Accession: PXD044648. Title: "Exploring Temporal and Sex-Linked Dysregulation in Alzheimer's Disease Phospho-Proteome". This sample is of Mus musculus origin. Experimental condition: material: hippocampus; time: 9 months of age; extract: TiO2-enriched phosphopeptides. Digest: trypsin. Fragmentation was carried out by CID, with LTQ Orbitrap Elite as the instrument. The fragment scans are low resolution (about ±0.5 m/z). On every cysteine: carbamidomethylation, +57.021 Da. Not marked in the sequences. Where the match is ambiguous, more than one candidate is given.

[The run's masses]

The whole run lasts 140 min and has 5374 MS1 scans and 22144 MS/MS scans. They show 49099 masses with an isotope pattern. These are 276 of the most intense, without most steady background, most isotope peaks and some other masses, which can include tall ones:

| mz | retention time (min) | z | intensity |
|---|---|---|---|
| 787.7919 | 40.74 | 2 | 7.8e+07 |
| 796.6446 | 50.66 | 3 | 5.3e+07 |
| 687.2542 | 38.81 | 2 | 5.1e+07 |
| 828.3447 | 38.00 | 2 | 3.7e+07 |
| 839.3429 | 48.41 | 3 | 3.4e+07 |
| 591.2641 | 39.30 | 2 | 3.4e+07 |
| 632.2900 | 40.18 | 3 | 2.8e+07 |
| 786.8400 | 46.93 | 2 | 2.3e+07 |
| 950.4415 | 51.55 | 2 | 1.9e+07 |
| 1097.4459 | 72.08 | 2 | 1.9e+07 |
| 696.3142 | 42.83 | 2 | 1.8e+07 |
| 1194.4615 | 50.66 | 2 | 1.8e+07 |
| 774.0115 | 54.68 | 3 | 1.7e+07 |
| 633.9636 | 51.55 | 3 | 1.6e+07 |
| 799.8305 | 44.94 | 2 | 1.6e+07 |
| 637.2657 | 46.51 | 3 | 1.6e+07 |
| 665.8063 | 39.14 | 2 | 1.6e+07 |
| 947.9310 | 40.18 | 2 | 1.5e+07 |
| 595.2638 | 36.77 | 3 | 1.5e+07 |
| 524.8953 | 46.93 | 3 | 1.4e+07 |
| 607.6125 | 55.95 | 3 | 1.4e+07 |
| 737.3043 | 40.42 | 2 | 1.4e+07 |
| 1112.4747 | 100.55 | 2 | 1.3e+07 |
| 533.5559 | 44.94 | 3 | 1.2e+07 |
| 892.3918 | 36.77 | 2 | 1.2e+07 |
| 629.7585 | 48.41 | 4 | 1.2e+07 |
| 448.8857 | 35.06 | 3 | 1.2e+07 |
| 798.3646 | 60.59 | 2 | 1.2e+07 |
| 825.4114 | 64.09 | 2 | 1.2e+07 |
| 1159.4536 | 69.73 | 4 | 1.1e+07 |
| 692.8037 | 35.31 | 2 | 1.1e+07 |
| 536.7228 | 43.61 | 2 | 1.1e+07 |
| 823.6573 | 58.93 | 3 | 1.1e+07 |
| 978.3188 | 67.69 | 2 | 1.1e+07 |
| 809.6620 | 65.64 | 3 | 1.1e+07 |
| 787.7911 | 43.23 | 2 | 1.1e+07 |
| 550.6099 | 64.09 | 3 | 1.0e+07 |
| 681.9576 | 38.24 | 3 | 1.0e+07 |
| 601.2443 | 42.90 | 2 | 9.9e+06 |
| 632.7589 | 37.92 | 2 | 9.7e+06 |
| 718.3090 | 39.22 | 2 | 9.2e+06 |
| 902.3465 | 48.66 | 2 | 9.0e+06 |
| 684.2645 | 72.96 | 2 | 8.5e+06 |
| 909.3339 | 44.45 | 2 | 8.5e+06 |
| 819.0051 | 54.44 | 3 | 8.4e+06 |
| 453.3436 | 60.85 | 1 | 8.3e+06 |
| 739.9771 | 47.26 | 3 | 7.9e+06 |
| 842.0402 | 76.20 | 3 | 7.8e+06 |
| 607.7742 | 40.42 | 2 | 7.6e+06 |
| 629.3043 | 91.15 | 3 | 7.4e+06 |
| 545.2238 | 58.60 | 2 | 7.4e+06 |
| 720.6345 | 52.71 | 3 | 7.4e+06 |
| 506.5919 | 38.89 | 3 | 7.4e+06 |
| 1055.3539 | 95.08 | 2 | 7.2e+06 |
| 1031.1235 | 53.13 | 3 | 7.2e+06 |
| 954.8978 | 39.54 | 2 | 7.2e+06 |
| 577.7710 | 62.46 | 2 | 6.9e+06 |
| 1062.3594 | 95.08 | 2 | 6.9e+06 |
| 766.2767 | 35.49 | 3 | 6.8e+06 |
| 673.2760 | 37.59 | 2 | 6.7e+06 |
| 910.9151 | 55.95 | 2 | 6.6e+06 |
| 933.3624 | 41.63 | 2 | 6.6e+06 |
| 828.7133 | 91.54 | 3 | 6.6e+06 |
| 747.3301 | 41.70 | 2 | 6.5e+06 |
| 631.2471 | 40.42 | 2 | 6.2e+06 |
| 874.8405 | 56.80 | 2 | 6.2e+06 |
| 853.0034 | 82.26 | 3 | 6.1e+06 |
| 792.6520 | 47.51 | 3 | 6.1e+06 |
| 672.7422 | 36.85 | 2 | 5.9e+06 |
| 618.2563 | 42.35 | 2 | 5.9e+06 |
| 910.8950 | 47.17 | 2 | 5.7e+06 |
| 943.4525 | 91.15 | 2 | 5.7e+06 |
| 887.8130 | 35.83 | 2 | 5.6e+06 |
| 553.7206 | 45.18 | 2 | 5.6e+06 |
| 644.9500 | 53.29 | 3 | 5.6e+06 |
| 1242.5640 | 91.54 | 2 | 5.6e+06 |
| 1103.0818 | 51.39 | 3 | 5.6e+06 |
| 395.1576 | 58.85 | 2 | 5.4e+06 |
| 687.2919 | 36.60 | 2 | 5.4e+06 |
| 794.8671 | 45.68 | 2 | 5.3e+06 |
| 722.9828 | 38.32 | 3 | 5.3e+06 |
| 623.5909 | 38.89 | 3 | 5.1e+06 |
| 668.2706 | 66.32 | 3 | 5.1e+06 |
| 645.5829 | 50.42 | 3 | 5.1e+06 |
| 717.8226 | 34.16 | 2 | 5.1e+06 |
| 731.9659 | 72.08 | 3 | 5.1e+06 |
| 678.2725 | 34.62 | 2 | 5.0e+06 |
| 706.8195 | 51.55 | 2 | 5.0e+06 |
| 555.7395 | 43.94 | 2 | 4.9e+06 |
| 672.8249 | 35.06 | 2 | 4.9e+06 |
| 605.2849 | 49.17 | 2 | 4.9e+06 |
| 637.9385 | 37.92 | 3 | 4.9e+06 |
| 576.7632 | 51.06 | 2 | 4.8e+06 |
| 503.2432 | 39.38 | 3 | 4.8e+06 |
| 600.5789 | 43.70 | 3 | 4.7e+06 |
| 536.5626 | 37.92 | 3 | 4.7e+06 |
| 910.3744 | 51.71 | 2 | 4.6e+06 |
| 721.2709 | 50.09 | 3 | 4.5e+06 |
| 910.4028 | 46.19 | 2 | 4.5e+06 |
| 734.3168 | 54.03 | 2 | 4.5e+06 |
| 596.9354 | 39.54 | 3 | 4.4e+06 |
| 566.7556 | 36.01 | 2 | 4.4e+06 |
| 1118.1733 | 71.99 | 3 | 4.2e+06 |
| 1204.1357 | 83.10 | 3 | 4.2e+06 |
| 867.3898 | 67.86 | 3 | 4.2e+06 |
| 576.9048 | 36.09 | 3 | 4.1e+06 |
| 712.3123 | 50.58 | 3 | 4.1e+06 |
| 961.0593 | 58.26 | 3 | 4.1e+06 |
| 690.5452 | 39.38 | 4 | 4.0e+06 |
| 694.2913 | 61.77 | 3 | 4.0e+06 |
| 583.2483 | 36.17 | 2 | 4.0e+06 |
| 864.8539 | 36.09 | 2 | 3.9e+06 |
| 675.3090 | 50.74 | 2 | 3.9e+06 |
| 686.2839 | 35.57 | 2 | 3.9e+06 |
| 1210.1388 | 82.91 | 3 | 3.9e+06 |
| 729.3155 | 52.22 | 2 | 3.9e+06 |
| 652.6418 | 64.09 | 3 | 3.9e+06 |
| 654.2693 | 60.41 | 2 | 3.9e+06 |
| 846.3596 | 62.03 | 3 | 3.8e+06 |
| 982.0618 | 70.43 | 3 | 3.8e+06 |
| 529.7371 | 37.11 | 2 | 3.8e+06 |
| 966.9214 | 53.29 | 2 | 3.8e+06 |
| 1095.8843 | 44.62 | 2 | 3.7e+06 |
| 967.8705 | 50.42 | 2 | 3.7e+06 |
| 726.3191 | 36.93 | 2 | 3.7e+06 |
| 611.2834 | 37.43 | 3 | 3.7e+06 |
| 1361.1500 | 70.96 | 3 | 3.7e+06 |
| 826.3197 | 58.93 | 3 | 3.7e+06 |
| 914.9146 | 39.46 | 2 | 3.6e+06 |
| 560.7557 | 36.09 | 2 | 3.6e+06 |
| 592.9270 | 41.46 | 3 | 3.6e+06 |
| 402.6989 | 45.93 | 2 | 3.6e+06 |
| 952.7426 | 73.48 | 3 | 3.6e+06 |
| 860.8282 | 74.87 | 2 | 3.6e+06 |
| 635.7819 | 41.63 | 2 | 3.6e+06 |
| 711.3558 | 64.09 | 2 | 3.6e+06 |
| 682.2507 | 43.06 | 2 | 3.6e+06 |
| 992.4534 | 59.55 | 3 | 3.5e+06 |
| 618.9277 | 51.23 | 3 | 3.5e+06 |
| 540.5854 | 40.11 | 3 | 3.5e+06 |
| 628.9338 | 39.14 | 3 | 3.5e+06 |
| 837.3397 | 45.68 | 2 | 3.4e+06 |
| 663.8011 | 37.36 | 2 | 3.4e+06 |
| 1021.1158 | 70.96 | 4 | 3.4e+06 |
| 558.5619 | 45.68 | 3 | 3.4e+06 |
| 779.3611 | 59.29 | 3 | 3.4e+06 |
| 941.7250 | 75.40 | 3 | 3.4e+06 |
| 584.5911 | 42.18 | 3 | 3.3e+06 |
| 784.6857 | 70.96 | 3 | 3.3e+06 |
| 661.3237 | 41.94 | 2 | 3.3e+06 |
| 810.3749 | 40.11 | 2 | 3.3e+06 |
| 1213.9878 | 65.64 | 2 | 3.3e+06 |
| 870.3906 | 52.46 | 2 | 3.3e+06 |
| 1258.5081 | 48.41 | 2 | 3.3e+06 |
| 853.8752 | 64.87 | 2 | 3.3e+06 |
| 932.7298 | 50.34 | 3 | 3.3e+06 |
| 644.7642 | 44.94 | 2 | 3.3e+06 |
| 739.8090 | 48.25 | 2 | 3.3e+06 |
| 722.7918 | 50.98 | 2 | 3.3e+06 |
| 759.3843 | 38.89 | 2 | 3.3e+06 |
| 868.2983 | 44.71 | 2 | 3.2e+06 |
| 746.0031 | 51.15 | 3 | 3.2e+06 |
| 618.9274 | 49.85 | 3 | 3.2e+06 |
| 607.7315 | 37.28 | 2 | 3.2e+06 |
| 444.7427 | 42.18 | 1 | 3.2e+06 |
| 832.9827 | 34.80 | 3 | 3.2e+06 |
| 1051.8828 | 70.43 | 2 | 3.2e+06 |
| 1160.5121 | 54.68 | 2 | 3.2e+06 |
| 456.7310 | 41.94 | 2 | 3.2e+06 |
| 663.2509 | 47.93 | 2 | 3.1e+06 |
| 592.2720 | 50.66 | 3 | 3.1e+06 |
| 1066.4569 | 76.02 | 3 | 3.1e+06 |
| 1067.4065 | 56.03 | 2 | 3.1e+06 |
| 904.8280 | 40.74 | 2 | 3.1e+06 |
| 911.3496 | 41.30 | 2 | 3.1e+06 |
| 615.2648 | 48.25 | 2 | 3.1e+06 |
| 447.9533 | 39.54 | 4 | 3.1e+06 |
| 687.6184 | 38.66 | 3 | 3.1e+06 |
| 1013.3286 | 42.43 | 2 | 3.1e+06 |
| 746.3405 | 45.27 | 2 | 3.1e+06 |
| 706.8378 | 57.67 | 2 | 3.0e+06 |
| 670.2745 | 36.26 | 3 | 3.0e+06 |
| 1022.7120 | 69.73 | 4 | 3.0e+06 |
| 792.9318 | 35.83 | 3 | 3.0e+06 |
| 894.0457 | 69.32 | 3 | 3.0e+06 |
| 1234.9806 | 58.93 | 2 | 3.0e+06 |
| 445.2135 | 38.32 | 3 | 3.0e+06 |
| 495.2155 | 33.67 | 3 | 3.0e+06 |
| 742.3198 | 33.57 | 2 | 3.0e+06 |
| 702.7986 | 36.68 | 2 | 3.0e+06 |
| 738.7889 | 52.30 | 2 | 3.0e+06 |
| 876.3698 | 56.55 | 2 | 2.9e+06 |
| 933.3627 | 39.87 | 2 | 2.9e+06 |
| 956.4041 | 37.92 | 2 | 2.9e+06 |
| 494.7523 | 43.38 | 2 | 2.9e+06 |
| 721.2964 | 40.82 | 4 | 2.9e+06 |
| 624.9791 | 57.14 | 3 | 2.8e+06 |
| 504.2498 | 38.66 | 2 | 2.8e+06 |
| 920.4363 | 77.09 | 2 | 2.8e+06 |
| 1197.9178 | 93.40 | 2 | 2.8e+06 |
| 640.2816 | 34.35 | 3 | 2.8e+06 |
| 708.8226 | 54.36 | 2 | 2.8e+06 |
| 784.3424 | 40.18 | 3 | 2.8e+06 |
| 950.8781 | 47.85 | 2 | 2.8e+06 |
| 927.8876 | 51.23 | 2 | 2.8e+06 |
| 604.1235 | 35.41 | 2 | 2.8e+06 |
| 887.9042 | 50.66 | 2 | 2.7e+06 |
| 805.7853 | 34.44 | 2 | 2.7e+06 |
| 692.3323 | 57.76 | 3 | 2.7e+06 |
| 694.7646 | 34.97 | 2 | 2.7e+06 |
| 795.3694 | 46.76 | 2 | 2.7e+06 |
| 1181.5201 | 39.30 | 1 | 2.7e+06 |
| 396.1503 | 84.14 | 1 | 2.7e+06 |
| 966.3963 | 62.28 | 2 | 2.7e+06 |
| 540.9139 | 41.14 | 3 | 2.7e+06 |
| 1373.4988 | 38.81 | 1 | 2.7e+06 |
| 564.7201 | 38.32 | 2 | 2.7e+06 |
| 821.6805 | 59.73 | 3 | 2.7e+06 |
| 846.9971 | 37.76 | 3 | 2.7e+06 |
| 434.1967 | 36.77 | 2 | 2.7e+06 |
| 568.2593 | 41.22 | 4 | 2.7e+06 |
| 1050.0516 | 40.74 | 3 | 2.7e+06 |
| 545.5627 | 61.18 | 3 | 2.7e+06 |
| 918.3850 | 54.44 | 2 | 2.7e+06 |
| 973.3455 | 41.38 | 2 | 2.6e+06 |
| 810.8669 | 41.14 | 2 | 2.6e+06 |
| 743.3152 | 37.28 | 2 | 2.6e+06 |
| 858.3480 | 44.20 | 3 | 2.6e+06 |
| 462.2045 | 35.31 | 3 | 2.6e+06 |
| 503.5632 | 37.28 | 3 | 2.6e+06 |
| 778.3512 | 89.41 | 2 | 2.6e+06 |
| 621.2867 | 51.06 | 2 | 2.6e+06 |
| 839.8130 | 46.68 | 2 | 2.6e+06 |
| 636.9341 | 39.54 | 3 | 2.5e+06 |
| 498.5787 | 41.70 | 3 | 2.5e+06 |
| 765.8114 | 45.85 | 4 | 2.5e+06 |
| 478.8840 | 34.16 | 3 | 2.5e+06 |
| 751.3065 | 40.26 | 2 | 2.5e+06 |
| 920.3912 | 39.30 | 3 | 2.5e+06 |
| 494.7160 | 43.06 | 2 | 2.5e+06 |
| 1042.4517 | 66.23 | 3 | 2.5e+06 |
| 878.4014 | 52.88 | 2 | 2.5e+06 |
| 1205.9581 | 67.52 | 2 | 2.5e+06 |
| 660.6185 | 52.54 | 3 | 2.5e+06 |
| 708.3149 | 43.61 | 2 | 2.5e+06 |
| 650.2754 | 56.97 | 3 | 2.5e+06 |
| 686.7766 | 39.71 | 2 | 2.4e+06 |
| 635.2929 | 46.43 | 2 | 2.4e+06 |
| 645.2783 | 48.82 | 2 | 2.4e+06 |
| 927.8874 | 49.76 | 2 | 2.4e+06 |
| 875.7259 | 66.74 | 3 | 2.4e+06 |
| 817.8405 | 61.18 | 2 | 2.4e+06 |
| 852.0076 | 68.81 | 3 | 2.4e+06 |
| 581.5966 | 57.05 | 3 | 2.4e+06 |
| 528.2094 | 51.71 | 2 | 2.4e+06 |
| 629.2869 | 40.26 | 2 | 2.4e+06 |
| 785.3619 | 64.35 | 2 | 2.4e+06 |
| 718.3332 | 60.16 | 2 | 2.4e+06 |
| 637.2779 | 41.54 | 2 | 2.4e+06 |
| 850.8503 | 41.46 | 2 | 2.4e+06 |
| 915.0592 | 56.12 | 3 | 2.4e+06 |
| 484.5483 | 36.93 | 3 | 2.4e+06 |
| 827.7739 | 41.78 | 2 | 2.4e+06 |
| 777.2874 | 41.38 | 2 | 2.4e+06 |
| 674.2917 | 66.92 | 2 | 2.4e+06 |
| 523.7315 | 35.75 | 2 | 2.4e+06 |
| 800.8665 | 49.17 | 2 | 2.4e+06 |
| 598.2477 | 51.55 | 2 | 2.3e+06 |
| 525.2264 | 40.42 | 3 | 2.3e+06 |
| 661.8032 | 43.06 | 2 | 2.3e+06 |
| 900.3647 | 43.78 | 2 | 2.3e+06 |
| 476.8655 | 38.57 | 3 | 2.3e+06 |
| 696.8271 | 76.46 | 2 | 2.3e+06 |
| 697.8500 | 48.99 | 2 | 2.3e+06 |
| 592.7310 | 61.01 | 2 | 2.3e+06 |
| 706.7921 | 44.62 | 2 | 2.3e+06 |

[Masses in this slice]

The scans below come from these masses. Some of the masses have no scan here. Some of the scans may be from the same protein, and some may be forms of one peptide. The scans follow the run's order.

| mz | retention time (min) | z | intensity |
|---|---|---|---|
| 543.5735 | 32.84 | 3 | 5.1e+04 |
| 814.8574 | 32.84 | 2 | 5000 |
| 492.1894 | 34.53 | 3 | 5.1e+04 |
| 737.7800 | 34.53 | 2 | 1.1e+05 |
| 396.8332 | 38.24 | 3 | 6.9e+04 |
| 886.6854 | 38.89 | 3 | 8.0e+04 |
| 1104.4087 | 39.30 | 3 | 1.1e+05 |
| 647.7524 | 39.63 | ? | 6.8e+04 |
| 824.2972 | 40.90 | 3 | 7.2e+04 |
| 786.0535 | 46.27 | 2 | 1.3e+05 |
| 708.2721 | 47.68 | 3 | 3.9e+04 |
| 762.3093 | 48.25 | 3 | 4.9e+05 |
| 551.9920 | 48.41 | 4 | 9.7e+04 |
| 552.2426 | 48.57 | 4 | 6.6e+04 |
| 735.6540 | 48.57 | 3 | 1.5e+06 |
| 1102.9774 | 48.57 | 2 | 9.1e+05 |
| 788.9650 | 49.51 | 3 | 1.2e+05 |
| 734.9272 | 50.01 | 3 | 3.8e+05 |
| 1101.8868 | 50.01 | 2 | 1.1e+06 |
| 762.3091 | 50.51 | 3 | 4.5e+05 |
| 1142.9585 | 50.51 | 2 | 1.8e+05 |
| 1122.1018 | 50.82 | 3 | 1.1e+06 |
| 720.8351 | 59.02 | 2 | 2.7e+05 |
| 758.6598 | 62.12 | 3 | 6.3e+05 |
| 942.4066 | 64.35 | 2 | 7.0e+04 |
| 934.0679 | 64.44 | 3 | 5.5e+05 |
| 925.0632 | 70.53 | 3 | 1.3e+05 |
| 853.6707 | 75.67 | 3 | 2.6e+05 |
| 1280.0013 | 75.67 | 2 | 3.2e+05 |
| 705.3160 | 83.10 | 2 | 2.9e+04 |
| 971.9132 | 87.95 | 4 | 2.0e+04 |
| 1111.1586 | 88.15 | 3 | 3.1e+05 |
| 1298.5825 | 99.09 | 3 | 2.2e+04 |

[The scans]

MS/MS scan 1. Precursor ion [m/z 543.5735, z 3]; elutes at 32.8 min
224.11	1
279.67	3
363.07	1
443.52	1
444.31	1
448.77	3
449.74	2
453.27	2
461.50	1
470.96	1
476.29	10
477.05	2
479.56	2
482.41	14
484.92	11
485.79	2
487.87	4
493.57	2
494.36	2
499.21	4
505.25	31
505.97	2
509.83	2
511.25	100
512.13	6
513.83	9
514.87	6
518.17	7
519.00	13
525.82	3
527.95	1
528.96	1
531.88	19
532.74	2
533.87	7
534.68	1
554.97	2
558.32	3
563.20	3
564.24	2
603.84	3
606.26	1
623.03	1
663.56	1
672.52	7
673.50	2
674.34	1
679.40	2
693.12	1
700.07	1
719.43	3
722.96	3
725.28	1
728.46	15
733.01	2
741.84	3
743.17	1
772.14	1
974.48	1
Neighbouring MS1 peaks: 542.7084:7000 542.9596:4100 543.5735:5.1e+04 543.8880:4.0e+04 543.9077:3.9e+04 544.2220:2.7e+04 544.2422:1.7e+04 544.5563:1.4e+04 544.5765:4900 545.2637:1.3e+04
Best match: SPTHAS[+79.9663]PQHTQTEK (98%)
From: Bridge-like lipid transfer protein family member 3B (Bltp3b, A2RSJ4)
Matched peaks:
505.25 → y4
484.92 → y8^2
603.84 → y10^2 +AS[+79.9663]
672.52 → y11^2 +H
482.41 → y12^3 +T
494.36 → b5
741.84 → b13^2
554.97 → y10-H3PO4^2
513.83 → b10-H3PO4^2
511.25 → parent-H3PO4^3

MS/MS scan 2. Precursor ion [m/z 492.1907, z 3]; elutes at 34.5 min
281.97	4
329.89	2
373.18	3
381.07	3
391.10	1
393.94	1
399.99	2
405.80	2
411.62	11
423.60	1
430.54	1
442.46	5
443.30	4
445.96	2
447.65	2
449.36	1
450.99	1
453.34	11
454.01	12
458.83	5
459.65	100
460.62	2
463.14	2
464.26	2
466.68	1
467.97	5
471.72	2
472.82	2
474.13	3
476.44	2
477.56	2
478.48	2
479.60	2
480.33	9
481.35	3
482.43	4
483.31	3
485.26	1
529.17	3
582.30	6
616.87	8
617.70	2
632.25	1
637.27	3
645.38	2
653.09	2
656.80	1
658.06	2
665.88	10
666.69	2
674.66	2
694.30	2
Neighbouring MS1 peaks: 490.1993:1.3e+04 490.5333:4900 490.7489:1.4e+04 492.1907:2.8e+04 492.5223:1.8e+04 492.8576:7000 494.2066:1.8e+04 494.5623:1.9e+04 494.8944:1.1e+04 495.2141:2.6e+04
Best match: SGS[+79.9663]GEMTSEGSHTK (95%)
From: Bridge-like lipid transfer protein family member 3B (Bltp3b, A2RSJ4)
Matched peaks:
529.17 → y5
373.18 → y7^2 +SE
582.30 → y11^2
665.88 → y12^2 +S[+79.9663]
616.87 → y12-H3PO4^2
411.62 → y12-H3PO4^3
645.38 → y13-H3PO4^2
453.34 → b10-H3PO4^2
459.65 → parent-H3PO4^3

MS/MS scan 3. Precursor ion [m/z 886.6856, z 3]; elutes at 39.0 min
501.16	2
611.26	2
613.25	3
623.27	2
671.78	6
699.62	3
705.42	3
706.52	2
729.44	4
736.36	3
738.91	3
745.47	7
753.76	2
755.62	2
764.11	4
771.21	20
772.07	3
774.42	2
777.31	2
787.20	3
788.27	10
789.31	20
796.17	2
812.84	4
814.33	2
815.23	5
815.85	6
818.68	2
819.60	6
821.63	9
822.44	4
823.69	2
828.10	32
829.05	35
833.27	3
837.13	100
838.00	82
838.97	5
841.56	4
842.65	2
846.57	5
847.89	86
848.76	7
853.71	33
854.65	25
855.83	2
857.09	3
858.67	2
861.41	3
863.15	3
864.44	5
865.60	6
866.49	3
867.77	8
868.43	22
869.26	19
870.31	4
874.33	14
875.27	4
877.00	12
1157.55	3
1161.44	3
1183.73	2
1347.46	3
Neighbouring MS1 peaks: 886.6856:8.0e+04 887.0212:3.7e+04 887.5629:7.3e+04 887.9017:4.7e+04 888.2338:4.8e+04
Best match: no peptide assigned

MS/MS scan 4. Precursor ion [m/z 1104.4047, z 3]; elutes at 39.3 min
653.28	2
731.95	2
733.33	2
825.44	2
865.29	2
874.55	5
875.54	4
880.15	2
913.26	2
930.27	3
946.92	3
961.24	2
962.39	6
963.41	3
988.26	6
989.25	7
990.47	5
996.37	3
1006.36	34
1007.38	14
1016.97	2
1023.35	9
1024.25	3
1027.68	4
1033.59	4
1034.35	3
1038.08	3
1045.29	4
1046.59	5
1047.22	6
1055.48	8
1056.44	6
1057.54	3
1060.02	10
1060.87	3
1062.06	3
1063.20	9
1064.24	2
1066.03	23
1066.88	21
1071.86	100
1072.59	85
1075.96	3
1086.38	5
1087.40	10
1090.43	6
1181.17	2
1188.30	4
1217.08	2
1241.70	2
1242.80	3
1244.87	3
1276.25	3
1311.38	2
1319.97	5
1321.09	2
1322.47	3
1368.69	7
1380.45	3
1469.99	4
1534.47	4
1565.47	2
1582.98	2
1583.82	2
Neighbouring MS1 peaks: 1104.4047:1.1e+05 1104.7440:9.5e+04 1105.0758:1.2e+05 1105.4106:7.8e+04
Best match: DESEDTKEEEEGGEGEEEDTKES[+79.9663]EEEEK (70%) / DESEDTKEEEEGGEGEEEDT[+79.9663]KESEEEEK (20%)
From: Neurofilament light polypeptide (Nefl, P08551)
Matched peaks for the leading candidate:
1087.40 → y8
1188.30 → y9 +T
1368.69 → y23^2
1066.03 → y27^3
1063.20 → b9
1582.98 → b27^2
989.25 → y8-H3PO4
1090.43 → y9-H3PO4
946.92 → y17-H3PO4^2
1075.96 → y19-H3PO4^2
1045.29 → b9-H2O
1023.35 → y26^3 or b27-H3PO4^3
1060.02 → y18^2 or y27-H2O^3
1071.86 → parent-H3PO4^3
1064.24 → b9 13C

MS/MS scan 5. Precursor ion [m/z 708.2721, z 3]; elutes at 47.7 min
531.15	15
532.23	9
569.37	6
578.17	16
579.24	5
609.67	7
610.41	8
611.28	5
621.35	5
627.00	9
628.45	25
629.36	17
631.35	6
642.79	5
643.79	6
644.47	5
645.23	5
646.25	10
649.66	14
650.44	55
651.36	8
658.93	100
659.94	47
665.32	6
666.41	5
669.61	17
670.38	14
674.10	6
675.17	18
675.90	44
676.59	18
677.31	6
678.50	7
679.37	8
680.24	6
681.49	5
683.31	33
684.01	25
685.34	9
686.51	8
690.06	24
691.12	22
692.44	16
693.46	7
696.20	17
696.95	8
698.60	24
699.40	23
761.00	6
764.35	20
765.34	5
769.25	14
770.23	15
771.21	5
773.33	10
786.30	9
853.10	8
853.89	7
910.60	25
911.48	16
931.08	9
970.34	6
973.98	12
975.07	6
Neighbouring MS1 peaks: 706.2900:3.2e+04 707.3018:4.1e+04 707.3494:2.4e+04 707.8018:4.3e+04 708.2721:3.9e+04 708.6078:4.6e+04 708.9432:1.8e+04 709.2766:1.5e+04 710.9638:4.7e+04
Best match: MLAESDDS[+79.9663]GDEESVSQTDK (50%) / MLAES[+79.9663]DDSGDEESVSQTDK (40%)
From: Oxysterol-binding protein 1 (Osbp, Q3B7Z2)
Matched peaks for the leading candidate:
578.17 → y5
677.31 → y6 +V
764.35 → y7 +S
569.37 → y10^2 +DEE
773.33 → b14^2
675.90 → parent-H3PO4^3
579.24 → y5 13C
765.34 → y7 13C

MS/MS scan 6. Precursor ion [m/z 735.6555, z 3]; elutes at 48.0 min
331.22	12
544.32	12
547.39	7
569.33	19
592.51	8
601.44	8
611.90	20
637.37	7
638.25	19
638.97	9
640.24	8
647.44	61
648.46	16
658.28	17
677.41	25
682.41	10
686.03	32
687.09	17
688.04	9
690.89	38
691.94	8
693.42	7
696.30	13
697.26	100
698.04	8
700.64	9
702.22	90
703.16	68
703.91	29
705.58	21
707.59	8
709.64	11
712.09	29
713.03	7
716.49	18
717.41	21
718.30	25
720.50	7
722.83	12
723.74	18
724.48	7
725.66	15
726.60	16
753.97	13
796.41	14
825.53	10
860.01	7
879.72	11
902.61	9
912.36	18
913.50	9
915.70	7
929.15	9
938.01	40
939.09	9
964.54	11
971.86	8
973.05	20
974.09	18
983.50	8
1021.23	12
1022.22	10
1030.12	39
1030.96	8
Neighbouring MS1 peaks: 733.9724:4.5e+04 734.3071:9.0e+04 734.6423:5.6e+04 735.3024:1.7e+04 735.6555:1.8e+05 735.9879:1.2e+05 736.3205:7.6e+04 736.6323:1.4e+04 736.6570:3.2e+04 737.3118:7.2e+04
Best match: NHPGSDTSPEAEASS[+79.9663]GGGGVALK (85%) / NHPGSDTSPEAEAS[+79.9663]SGGGGVALK (10%)
From: Large neutral amino acids transporter small subunit 2 (Slc7a8, Q9QXW9)
Matched peaks for the leading candidate:
331.22 → y3 +ALK
544.32 → y6 +GGV
601.44 → y7 +G
658.28 → y8 +G
825.53 → y9 +S[+79.9663]
912.36 → y10 +S
983.50 → y11 +A
592.51 → y13^2 +AE
705.58 → y15^2 +PE
796.41 → b8
547.39 → b11^2 +PEA
611.90 → b12^2 +E
647.44 → b13^2 +A
690.89 → b14^2 +S
860.01 → b18^2
938.01 → b20^2 +GV
1030.12 → b22^2 +AL
753.97 → b16-H3PO4^2
929.15 → y20^2 or b20-H2O^2
913.50 → y10 13C

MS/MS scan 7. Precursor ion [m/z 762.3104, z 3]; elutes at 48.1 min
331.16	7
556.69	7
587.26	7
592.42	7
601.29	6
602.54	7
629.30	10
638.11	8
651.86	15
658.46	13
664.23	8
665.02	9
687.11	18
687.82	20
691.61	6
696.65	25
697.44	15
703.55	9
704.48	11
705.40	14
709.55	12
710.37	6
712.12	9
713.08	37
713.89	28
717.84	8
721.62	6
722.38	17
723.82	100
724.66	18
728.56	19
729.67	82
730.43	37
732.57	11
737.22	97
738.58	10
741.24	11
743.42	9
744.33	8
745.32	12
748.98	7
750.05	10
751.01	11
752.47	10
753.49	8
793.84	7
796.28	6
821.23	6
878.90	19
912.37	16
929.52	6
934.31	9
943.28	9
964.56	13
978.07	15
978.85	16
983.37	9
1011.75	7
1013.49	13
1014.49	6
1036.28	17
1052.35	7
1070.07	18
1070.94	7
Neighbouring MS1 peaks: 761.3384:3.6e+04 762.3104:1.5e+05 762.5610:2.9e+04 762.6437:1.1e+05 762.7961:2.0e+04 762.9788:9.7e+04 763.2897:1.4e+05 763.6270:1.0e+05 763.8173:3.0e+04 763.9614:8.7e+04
Against scan 6, the neutral mass is about 79.96 Da heavier. The peaks in common include scan 6's y7, y8, y10, y11, y13^2 and y15^2. Shifted by that mass, divided by the ion's charge: scan 6's b11^2 to 587.26, b12^2 to 651.86, b20^2 to 978.07, b22^2 to 1070.07.
Best match: NHPGSDTS[+79.9663]PEAEAS[+79.9663]SGGGGVALK (60%) / NHPGS[+79.9663]DTSPEAEAS[+79.9663]SGGGGVALK (20%) / NHPGSDTS[+79.9663]PEAEASS[+79.9663]GGGGVALK (10%)
From: Large neutral amino acids transporter small subunit 2 (Slc7a8, Q9QXW9)
Matched peaks for the leading candidate:
601.29 → y7
658.46 → y8 +G
745.32 → y9 +S
912.37 → y10 +S[+79.9663]
983.37 → y11 +A
556.69 → y12^2 +E
592.42 → y13^2 +A
705.40 → y15^2 +PE
587.26 → b11^2
651.86 → b12^2 +E
978.07 → b20^2
1013.49 → b21^2 +A
1070.07 → b22^2 +L
721.62 → b14-H3PO4^2
793.84 → b16-H3PO4^2
964.56 → b21-H3PO4^2
729.67 → parent-H3PO4^3

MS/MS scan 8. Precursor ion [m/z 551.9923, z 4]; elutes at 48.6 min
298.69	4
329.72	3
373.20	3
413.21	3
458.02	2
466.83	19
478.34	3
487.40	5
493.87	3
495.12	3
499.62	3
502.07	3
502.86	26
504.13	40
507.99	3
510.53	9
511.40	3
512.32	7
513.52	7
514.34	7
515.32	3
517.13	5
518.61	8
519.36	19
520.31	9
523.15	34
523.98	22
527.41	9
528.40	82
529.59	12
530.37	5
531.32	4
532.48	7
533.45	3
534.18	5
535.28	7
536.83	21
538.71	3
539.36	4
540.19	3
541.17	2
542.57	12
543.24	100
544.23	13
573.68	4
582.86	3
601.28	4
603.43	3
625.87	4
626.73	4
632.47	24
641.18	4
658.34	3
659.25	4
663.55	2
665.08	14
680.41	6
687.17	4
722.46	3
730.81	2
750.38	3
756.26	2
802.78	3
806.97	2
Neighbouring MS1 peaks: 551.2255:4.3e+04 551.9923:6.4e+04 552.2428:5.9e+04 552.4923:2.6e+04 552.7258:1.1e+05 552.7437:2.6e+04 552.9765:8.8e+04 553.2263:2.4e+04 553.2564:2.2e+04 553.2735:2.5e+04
Best match: NHPGSDTS[+79.9663]PEAEASSGGGGVALK (70%) / NHPGSDT[+79.9663]SPEAEASSGGGGVALK (10%) / NHPGS[+79.9663]DTSPEAEASSGGGGVALK (10%)
From: Large neutral amino acids transporter small subunit 2 (Slc7a8, Q9QXW9)
Matched peaks for the leading candidate:
601.28 → y7
658.34 → y8 +G
502.86 → b10-H3PO4^2

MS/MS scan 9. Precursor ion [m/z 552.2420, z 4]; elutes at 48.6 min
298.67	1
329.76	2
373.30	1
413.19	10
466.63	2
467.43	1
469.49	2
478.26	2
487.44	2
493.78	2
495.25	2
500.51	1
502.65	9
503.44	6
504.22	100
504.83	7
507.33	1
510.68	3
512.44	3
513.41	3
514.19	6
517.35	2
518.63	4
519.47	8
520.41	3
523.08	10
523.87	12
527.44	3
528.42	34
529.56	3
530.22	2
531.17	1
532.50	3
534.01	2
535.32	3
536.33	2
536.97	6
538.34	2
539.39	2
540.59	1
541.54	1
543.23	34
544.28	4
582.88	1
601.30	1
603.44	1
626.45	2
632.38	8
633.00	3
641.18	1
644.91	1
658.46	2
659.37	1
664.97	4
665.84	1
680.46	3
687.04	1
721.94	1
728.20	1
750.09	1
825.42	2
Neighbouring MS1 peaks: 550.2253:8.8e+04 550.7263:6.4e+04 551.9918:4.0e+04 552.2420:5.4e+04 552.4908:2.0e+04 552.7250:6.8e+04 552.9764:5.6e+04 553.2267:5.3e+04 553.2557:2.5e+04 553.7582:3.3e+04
Best match: NHPGSDTS[+79.9663]PEAEASSGGGGVALK at M+1 (65%) / NHPGS[+79.9663]DTSPEAEASSGGGGVALK at M+1 (10%) / NHPGSDT[+79.9663]SPEAEASSGGGGVALK at M+1 (10%)
From: Large neutral amino acids transporter small subunit 2 (Slc7a8, Q9QXW9)
Matched peaks for the leading candidate:
413.19 → y4-NH3
502.65 → b10-H3PO4^2

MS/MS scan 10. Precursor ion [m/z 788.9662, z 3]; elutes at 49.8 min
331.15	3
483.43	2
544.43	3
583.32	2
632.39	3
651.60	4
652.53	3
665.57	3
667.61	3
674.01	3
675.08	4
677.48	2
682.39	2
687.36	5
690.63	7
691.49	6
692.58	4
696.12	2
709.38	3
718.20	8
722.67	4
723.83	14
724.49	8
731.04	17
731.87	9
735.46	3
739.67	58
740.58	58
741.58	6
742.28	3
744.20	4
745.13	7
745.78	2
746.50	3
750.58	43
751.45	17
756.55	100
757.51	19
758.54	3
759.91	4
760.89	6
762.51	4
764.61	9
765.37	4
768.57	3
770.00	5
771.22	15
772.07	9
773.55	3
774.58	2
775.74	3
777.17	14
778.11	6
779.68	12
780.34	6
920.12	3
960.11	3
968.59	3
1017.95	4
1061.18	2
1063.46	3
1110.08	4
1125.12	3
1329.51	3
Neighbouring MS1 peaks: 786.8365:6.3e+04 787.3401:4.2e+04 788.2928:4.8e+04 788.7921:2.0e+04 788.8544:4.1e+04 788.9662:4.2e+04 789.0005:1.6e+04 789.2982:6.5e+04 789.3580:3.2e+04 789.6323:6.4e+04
Relative to scan 6, the neutral mass is about 159.93 Da heavier. Recurring here: that scan's y6. Moved by the same mass, divided by the ion's charge: that scan's b14^2 to 771.22, b20^2 to 1017.95, b22^2 to 1110.08.
Best match: NHPGSDTS[+79.9663]PEAEAS[+79.9663]S[+79.9663]GGGGVALK (80%)
From: Large neutral amino acids transporter small subunit 2 (Slc7a8, Q9QXW9), if the peptide is right
Matched peaks:
544.43 → y6
1063.46 → y11
632.39 → y13^2 +AE
709.38 → b7
687.36 → b13^2
771.22 → b14^2 +S[+79.9663]
1017.95 → b20^2
1110.08 → b22^2 +AL
483.43 → y11-H3PO4^2
779.68 → y16-H3PO4^2
1061.18 → b22-H3PO4^2
756.55 → parent-H3PO4^3

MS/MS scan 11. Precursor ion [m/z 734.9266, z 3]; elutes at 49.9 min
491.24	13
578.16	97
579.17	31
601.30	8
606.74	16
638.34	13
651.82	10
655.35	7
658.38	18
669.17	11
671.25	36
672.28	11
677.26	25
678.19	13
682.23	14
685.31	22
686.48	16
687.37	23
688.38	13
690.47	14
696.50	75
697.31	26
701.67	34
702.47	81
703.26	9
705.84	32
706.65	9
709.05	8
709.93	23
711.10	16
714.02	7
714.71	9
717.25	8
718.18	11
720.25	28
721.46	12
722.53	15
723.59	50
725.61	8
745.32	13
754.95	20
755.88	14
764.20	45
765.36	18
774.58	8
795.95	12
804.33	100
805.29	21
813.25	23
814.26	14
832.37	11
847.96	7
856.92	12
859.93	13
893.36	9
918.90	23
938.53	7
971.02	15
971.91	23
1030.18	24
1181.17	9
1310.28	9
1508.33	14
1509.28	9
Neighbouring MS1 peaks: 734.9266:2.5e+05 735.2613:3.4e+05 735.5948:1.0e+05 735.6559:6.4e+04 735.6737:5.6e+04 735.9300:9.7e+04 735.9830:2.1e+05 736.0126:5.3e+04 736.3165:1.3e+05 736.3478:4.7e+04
Best match: MLAES[+79.9663]DDS[+79.9663]GDEESVSQTDK (90%)
From: Oxysterol-binding protein 1 (Osbp, Q3B7Z2)
Matched peaks:
491.24 → y4
578.16 → y5 +S
677.26 → y6 +V
764.20 → y7 +S
893.36 → y8 +E
1181.17 → b10
1310.28 → b11 +E
655.35 → b11^2
720.25 → b12^2 +E
813.25 → b14^2 +SV
856.92 → b15^2 +S
709.05 → b6-H2O
606.74 → b11-H3PO4^2
671.25 → b12-H3PO4^2
1508.33 → b13-H2O
714.71 → b13-H3PO4^2
804.33 → b14-H2O^2
847.96 → b15-H2O^2
702.47 → parent-H3PO4^3
579.17 → y5 13C
678.19 → y6 13C
765.36 → y7 13C
1509.28 → b13-H2O 13C

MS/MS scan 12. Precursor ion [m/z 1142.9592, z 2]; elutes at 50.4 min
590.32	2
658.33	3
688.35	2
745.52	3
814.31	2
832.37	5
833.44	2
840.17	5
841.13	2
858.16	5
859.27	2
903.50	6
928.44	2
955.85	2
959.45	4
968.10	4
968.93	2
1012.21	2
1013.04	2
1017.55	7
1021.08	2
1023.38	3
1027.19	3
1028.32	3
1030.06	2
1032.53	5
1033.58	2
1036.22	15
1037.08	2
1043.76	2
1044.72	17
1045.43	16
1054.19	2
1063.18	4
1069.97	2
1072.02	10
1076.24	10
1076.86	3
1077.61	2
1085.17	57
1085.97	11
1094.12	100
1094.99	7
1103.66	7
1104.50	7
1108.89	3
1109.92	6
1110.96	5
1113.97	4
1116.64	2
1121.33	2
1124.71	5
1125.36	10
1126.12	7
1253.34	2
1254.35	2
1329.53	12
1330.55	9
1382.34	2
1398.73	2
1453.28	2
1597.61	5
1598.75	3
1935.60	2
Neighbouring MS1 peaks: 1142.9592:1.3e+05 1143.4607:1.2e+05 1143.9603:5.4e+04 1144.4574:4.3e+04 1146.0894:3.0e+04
Best match: NHPGS[+79.9663]DTS[+79.9663]PEAEASSGGGGVALK (90%)
From: Large neutral amino acids transporter small subunit 2 (Slc7a8, Q9QXW9)
Matched peaks:
658.33 → y8
745.52 → y9 +S
832.37 → y10 +S
903.50 → y11 +A
1032.53 → y12 +E
1103.66 → y13 +A
1329.53 → y15 +PE
1597.61 → y17 +TS[+79.9663]
1017.55 → y21^2
1253.34 → b11
1382.34 → b12 +E
1398.73 → y16-H3PO4
590.32 → b6-H3PO4
858.16 → b8-H3PO4
1036.22 → b9-NH3
1021.08 → b22-H3PO4^2
1094.12 → parent-H3PO4^2
833.44 → y10 13C
859.27 → b8-H3PO4 13C
1033.58 → y12 13C
1254.35 → b11 13C
1330.55 → y15 13C
1598.75 → y17 13C

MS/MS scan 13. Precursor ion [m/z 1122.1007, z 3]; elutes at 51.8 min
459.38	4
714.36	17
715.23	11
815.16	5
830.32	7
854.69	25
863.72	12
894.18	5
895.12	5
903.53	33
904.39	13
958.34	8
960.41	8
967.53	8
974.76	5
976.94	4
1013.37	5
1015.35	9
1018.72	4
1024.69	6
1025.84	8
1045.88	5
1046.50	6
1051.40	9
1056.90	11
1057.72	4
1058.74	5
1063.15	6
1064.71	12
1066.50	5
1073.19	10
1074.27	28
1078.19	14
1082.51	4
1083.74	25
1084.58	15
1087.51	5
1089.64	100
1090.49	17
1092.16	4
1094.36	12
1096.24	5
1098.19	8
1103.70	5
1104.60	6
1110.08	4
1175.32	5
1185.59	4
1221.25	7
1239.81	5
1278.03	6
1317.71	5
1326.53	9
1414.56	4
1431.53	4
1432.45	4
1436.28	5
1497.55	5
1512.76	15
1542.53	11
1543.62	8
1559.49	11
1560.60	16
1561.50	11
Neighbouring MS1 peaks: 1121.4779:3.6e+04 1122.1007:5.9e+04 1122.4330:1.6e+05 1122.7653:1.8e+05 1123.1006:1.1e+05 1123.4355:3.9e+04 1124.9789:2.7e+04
Best match: ELVGDTGSQEGDNEQPS[+79.9663]GS[+79.9663]ETEEDPSASPQK (65%) / ELVGDTGSQEGDNEQPS[+79.9663]GSET[+79.9663]EEDPSASPQK (10%) / ELVGDTGSQEGDNEQPSGS[+79.9663]ET[+79.9663]EEDPSASPQK (10%)
From: Small integral membrane protein 13 (Smim13, E9Q942)
Matched peaks for the leading candidate:
714.36 → y7
958.34 → y9 +ED
1087.51 → y10 +E
854.69 → y15^2
967.53 → y17^2 +QP
1073.19 → b11
1431.53 → b14 +DNE
1559.49 → b15 +Q
1512.76 → y29-H3PO4^2
1542.53 → b15-NH3
863.72 → b17-H3PO4^2
1015.35 → b19-H2O^2
1560.60 → b30-H3PO4^2
903.53 → y16^2 or b17-H2O^2
1089.64 → parent-H3PO4^3
1432.45 → b14 13C
1543.62 → b15-NH3 13C

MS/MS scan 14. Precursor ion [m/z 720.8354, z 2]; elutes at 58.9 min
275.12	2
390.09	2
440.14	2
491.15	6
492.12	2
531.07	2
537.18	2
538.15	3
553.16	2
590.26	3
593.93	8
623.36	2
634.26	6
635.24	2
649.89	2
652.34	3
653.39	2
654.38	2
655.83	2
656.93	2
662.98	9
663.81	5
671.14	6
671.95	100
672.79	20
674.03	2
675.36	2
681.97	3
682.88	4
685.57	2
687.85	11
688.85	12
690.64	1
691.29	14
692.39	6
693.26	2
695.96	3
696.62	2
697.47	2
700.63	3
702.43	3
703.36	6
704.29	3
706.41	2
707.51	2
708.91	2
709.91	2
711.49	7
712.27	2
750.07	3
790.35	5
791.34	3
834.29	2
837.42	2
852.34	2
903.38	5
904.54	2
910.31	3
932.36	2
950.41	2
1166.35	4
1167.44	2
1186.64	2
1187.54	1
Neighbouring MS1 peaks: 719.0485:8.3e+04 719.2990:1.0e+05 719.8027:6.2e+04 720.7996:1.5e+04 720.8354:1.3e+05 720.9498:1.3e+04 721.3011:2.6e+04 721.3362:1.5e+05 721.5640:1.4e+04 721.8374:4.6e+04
Best match: SS[+79.9663]PADLVTVTDQK (65%) / S[+79.9663]SPADLVTVTDQK (35%)
From: Inositol monophosphatase 1 (Impa1, O55023)
Matched peaks for the leading candidate:
275.12 → y2 +QK
390.09 → y3 +D
491.15 → y4 +T
590.26 → y5 +V
691.29 → y6 +T
790.35 → y7 +V
903.38 → y8 +L
593.93 → y11^2 +PAD
538.15 → b5
1166.35 → b11
440.14 → b5-H3PO4
553.16 → b6-H3PO4
652.34 → b7-H3PO4
834.29 → b8-NH3
852.34 → b9-H3PO4
932.36 → b9-H2O
671.95 → parent-H3PO4^2
492.12 → y4 13C
692.39 → y6 13C
791.34 → y7 13C
904.54 → y8 13C
1167.44 → b11 13C

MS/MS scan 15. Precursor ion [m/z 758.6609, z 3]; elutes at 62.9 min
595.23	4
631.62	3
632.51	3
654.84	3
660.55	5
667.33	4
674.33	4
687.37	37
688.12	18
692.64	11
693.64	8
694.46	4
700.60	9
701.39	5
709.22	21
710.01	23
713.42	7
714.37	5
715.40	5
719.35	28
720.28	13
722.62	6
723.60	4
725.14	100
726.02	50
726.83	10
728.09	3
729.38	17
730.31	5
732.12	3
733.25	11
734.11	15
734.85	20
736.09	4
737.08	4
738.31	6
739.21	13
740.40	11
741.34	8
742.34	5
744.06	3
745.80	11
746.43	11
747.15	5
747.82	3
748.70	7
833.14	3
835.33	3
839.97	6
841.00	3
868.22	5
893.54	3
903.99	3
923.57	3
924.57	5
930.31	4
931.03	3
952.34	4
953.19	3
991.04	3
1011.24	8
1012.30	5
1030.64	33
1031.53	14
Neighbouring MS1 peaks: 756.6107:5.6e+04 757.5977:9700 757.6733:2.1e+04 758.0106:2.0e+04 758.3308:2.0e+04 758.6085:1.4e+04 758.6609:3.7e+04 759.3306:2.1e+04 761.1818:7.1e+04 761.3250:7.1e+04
Best match: RNVPQEES[+79.9663]LEDSDVDADFK at M+1 (20%) / RNVPQEESLEDS[+79.9663]DVDADFK at M+1 (15%)
From: Importin subunit alpha-4 (Kpna3, O35344), if the peptide is right
Matched peaks for the leading candidate:
733.25 → b12^2

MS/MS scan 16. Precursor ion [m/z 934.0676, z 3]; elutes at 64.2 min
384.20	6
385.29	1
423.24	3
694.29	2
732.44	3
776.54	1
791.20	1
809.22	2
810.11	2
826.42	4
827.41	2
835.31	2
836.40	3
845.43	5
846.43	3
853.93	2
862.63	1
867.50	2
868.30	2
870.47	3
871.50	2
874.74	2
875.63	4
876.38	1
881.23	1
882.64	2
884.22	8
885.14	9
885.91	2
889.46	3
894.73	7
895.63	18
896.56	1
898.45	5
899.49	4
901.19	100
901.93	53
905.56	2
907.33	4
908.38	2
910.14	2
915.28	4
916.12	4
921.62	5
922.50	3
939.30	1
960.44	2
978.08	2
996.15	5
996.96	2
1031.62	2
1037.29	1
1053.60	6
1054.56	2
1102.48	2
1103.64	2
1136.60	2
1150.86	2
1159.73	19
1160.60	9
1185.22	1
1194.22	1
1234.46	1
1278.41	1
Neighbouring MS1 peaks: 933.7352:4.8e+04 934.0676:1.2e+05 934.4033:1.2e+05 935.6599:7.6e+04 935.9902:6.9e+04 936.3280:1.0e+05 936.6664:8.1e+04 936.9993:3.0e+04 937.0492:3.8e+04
Best match: RSAS[+79.9663]PDDDLGSSNWEAADLGNEERK at M+1 (85%) / RS[+79.9663]ASPDDDLGSSNWEAADLGNEERK at M+1 (10%)
From: Small acidic protein (Smap, Q9R0P4)
Matched peaks for the leading candidate:
732.44 → y6
845.43 → y7 +L
423.24 → y7^2
996.15 → y18^2
1053.60 → y19^2 +D
1159.73 → y21^2 +PD
694.29 → b6
384.20 → b4-H3PO4
826.42 → b8-H3PO4
907.33 → b8-NH3
885.14 → b16^2 or b24^3
901.19 → parent-H3PO4^3
385.29 → b4-H3PO4 13C
827.41 → b8-H3PO4 13C
846.43 → y7 13C
908.38 → b8-NH3 13C

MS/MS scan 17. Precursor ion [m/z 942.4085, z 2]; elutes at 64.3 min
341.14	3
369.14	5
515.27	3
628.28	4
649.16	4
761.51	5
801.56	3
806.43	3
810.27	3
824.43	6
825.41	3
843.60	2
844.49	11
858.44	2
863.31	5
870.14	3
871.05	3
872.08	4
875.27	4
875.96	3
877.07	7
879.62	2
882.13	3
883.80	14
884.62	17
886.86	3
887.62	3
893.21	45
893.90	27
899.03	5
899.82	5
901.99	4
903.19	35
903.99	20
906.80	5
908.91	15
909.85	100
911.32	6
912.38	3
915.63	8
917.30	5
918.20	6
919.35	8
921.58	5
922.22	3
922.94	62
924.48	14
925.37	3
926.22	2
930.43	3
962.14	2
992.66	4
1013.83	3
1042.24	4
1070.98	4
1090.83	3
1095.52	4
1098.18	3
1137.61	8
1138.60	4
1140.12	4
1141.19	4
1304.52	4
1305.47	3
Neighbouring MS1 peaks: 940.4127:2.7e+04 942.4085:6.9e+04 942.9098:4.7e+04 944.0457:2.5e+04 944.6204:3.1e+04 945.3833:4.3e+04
Best match: S[+79.9663]PSDLS[+79.9663]PESPVLSSPPK (95%)
From: Stathmin-3 (Stmn3, O70166)
Matched peaks:
341.14 → y3 +PPK
515.27 → y5 +SS
628.28 → y6 +L
824.43 → y8 +PV
1137.61 → y11 +PES
1304.52 → y12 +S[+79.9663]
844.49 → b7
806.43 → y8-H2O
369.14 → b4-H3PO4
649.16 → b6-H3PO4
875.27 → b8-H3PO4
1042.24 → b9-H2O
893.21 → parent-H3PO4^2
825.41 → y8 13C
1138.60 → y11 13C
1305.47 → y12 13C

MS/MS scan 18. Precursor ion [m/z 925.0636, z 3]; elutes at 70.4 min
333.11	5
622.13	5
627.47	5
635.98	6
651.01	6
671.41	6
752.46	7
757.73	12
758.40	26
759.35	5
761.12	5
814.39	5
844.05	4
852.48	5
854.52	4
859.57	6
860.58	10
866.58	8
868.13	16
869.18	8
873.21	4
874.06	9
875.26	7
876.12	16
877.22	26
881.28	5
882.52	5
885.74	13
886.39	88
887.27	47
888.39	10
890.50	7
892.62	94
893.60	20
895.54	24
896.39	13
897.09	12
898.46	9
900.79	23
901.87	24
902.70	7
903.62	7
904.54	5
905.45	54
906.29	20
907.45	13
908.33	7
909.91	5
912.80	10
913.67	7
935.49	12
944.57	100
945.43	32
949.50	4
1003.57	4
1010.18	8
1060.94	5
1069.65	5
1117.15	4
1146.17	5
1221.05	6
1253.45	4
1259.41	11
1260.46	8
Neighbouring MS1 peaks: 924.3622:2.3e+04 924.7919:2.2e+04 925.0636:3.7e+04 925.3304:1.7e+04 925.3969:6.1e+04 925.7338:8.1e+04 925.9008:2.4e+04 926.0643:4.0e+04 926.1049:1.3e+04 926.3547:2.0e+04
Best match: GPPEGSETMPYIDES[+79.9663]PTM[+15.9949]SPQLSAR (98%)
From: Active breakpoint cluster region-related protein (Abr, Q5SSL4)
Matched peaks:
333.11 → y3 +SAR
671.41 → y6 +PQL
758.40 → y7 +S
905.45 → y8 +M[+15.9949]
757.73 → y13^2
814.39 → y14^2 +I
944.57 → y16^2 +PY
1010.18 → y17^2 +M
886.39 → b9
1259.41 → b12 +PYI
752.46 → b14^2 +DE
1221.05 → b22^2
895.54 → y16-H3PO4^2
885.74 → b17-H3PO4^2
892.62 → parent-H3PO4^3
759.35 → y7 13C
887.27 → b9 13C
906.29 → y8 13C
1260.46 → b12 13C

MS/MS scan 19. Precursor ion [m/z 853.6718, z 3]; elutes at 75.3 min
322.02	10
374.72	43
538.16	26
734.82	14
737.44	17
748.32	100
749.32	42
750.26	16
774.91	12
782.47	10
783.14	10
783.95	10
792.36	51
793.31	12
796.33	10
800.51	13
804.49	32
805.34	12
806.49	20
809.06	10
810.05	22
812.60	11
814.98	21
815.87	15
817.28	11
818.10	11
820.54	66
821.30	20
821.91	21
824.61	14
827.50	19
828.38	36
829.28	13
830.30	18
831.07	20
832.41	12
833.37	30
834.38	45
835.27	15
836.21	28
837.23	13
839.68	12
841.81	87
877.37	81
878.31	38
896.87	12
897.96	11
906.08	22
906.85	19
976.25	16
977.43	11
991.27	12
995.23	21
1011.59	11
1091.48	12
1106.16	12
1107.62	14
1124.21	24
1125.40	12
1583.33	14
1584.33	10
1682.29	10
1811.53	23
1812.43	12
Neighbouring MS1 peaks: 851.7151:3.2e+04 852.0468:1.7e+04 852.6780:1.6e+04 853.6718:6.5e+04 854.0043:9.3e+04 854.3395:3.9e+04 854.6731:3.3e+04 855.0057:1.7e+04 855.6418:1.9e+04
Best match: EPLS[+79.9663]DEDEEDNDDVEPISEFR (90%)
From: Methylosome subunit pICln (Clns1a, Q923F1)
Matched peaks:
322.02 → y2 +FR
538.16 → y4 +SE
748.32 → y6 +PI
374.72 → y6^2
877.37 → y7 +E
1091.48 → y9 +DV
995.23 → b8
1124.21 → b9 +E
734.82 → b12^2 +DND
1583.33 → b13 +D
792.36 → b13^2
841.81 → b14^2 +V
1811.53 → b15 +E
1011.59 → b17^2 +PI
783.14 → b13-H2O^2 or y13^2
906.08 → b16-H3PO4^2 or b15^2
820.54 → parent-H3PO4^3
749.32 → y6 13C
878.31 → y7 13C
1125.40 → b9 13C
1584.33 → b13 13C
1812.43 → b15 13C

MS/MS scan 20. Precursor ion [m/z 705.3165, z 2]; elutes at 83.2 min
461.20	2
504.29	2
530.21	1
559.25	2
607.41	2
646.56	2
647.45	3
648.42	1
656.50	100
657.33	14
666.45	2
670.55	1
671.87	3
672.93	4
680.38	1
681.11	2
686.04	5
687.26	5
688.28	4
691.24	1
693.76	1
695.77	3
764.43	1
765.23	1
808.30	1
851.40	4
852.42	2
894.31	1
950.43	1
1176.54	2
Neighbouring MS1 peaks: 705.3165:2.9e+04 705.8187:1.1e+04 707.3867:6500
Best match: YS[+79.9663]EVSFLELDK (99%)
From: Nuclear receptor-binding protein 2 (Nrbp2, Q91V36)
Matched peaks:
851.40 → y7
461.20 → b4-H3PO4
808.30 → b7-H3PO4
656.50 → parent-H3PO4^2
852.42 → y7 13C

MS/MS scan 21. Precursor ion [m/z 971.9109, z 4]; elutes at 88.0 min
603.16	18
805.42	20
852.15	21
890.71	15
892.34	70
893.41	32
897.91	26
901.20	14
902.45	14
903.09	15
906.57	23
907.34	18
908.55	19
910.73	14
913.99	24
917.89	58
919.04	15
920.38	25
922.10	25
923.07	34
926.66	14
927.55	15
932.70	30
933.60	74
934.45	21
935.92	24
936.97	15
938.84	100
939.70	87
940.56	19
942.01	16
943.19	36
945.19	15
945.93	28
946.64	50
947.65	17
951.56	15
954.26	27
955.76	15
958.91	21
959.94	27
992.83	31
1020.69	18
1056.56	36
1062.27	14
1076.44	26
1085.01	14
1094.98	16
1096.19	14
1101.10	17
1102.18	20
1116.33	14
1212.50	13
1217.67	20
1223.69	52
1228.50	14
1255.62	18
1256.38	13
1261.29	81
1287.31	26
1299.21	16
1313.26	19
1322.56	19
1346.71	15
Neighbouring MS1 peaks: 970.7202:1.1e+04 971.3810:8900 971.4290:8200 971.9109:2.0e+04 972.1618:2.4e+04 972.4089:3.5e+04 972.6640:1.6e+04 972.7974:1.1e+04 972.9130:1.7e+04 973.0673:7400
Best match: S[+79.9663]MSEDAGPQESNPSADDFTSESTSDVLNTSLETVTR (15%) / SMSEDAGPQESNPSADDFTSES[+79.9663]TSDVLNTSLETVTR (10%) / SMSEDAGPQESNPSADDFTSESTS[+79.9663]DVLNTSLETVTR (10%) / SMSEDAGPQESNPSADDFTS[+79.9663]ESTSDVLNTSLETVTR (5%)
From: Late secretory pathway protein AVL9 homolog (Avl9, Q80U56), if the peptide is right
Matched peaks for the leading candidate:
805.42 → y7
906.57 → y8 +T
1020.69 → y9 +N
603.16 → b6-H3PO4

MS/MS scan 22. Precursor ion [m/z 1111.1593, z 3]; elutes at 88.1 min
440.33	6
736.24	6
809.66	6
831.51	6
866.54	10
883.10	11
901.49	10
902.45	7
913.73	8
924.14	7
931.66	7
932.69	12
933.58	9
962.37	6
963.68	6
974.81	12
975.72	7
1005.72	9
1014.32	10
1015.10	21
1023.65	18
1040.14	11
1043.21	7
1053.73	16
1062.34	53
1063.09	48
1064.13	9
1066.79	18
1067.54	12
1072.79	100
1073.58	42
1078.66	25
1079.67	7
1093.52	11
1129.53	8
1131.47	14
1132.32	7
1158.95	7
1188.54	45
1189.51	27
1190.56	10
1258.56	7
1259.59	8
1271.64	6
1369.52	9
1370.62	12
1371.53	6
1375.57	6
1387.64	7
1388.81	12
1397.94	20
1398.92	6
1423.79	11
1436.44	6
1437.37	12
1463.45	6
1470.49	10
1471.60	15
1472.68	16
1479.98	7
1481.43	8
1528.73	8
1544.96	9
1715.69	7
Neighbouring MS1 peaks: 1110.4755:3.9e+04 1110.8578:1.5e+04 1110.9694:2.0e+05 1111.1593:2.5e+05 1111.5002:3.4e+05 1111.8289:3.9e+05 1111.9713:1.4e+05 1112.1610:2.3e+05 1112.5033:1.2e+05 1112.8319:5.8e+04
Best match: KLES[+79.9663]PPPSTNPFLEDETT[+79.9663]PEMEELALEK (65%) / KLESPPPS[+79.9663]TNPFLEDETT[+79.9663]PEMEELALEK (15%) / KLESPPPST[+79.9663]NPFLEDETT[+79.9663]PEMEELALEK (5%)
From: Vacuolar protein sorting-associated protein 53 homolog (Vps53, Q8CCB4), if the peptide is right
Matched peaks for the leading candidate:
831.51 → y7
962.37 → y8 +M
1188.54 → y10 +PE
1369.52 → y11 +T[+79.9663]
1470.49 → y12 +T
1397.94 → y24^2
1481.43 → y25^2 +S[+79.9663]
1131.47 → b10
1375.57 → b12 +PF
809.66 → b14^2 +LE
931.66 → b16^2 +DE
1072.79 → b18^2 +TT[+79.9663]
1528.73 → b26^2
1271.64 → y11-H3PO4
1388.81 → y24-H2O^2
440.33 → b4-H3PO4
1471.60 → b13-NH3
1715.69 → b15-NH3
1023.65 → b18-H3PO4^2
1387.64 → b24-H3PO4^2
1479.98 → b26-H3PO4^2
1078.66 → parent-H3PO4^3
1132.32 → b10 13C
1189.51 → y10 13C

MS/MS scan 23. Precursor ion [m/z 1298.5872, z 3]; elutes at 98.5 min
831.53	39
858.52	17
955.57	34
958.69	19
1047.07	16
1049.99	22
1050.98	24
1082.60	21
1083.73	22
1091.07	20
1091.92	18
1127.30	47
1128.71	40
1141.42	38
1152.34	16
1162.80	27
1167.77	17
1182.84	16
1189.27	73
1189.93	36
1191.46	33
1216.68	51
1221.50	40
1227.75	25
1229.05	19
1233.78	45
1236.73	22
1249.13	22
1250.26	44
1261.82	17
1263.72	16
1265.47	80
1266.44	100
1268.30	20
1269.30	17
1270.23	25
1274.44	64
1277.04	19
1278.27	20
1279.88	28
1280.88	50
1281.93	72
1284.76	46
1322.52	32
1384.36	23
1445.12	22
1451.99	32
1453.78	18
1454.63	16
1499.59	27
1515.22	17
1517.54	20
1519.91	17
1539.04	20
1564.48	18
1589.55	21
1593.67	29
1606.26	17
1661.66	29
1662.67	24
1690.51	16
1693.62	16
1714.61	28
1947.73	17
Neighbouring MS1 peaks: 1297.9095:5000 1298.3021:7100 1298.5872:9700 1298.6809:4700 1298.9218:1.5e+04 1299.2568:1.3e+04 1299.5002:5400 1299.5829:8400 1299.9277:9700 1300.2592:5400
Best match: S[+79.9663]ITNSTLTSTGSSEAPVSFDGLPLEEEVMEGDGSLEK (10%) / SITNSTLTSTGSS[+79.9663]EAPVSFDGLPLEEEVMEGDGSLEK (10%) / SITNS[+79.9663]TLTSTGSSEAPVSFDGLPLEEEVMEGDGSLEK (10%) / SITNSTLTS[+79.9663]TGSSEAPVSFDGLPLEEEVMEGDGSLEK (10%)
From: Protein Aster-B (Gramd1b, Q80TI0), if the peptide is right
Matched peaks for the leading candidate:
1322.52 → y12
1564.48 → y14 +LE
1661.66 → y15 +P
831.53 → y15^2
1091.07 → y20^2
1189.27 → y22^2 +PV
1517.54 → b15
1947.73 → b19
1499.59 → b15-H2O
1662.67 → y15 13C

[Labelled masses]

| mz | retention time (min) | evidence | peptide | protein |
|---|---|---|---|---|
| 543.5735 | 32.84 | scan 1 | SPTHAS[+79.9663]PQHTQTEK | Bltp3b |
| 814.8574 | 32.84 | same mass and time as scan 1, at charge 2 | SPTHAS[+79.9663]PQHTQTEK | Bltp3b |
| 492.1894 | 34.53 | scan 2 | SGS[+79.9663]GEMTSEGSHTK | Bltp3b |
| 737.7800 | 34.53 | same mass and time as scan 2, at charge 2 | SGS[+79.9663]GEMTSEGSHTK | Bltp3b |
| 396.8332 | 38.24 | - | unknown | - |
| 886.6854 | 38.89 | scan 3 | unknown | - |
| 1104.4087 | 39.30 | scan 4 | DESEDTKEEEEGGEGEEEDTKES[+79.9663]EEEEK (site uncertain) | Nefl |
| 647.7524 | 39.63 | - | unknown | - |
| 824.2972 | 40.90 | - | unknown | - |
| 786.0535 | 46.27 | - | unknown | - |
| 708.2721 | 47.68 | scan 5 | MLAESDDS[+79.9663]GDEESVSQTDK (site uncertain) | Osbp |
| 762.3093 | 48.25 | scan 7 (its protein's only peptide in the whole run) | NHPGSDTS[+79.9663]PEAEAS[+79.9663]SGGGGVALK (site uncertain) | Slc7a8 (rests on one peptide) |
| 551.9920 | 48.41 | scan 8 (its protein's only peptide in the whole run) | NHPGSDTS[+79.9663]PEAEASSGGGGVALK (site uncertain) | Slc7a8 (rests on one peptide) |
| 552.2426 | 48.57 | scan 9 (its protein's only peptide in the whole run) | NHPGSDTS[+79.9663]PEAEASSGGGGVALK at M+1 (site uncertain) | Slc7a8 (rests on one peptide) |
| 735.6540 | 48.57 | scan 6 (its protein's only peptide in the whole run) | NHPGSDTSPEAEASS[+79.9663]GGGGVALK (site uncertain) | Slc7a8 (rests on one peptide) |
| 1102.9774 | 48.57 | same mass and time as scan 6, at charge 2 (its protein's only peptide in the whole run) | NHPGSDTSPEAEASS[+79.9663]GGGGVALK (site uncertain) | Slc7a8 (rests on one peptide) |
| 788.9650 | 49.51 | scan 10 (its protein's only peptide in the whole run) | NHPGSDTS[+79.9663]PEAEAS[+79.9663]S[+79.9663]GGGGVALK (uncertain) | Slc7a8, if the peptide is right (rests on one peptide) |
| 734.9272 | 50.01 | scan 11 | MLAES[+79.9663]DDS[+79.9663]GDEESVSQTDK | Osbp |
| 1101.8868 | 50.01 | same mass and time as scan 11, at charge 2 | MLAES[+79.9663]DDS[+79.9663]GDEESVSQTDK | Osbp |
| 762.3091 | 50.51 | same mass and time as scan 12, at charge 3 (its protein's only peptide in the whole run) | NHPGS[+79.9663]DTS[+79.9663]PEAEASSGGGGVALK | Slc7a8 (rests on one peptide) |
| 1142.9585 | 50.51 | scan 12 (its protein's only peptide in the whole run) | NHPGS[+79.9663]DTS[+79.9663]PEAEASSGGGGVALK | Slc7a8 (rests on one peptide) |
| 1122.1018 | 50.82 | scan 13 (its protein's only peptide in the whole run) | ELVGDTGSQEGDNEQPS[+79.9663]GS[+79.9663]ETEEDPSASPQK (site uncertain) | Smim13 (rests on one peptide) |
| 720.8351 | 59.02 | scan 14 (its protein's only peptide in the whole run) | SS[+79.9663]PADLVTVTDQK (site uncertain) | Impa1 (rests on one peptide) |
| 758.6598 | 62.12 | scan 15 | RNVPQEES[+79.9663]LEDSDVDADFK at M+1 (only a guess) | Kpna3, if the peptide is right |
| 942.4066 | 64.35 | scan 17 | S[+79.9663]PSDLS[+79.9663]PESPVLSSPPK | Stmn3 |
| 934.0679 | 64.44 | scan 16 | RSAS[+79.9663]PDDDLGSSNWEAADLGNEERK at M+1 (site uncertain) | Smap |
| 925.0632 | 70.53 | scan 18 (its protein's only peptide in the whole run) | GPPEGSETMPYIDES[+79.9663]PTM[+15.9949]SPQLSAR | Abr (rests on one peptide) |
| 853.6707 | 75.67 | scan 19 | EPLS[+79.9663]DEDEEDNDDVEPISEFR | Clns1a |
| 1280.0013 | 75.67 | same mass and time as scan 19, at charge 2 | EPLS[+79.9663]DEDEEDNDDVEPISEFR | Clns1a |
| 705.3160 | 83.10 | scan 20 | YS[+79.9663]EVSFLELDK | Nrbp2 |
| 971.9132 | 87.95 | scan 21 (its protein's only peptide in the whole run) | S[+79.9663]MSEDAGPQESNPSADDFTSESTSDVLNTSLETVTR (only a guess) | Avl9, if the peptide is right (rests on one peptide) |
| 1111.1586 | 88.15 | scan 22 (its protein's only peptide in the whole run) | KLES[+79.9663]PPPSTNPFLEDETT[+79.9663]PEMEELALEK (uncertain) | Vps53, if the peptide is right (rests on one peptide) |
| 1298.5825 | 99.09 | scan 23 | S[+79.9663]ITNSTLTSTGSSEAPVSFDGLPLEEEVMEGDGSLEK (only a guess) | Gramd1b, if the peptide is right |

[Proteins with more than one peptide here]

- Scans 1 and 2: 2 peptides of Bridge-like lipid transfer protein family member 3B (Bltp3b, A2RSJ4). These scans cover residues 418-431 and 986-999 of its 1457 residues.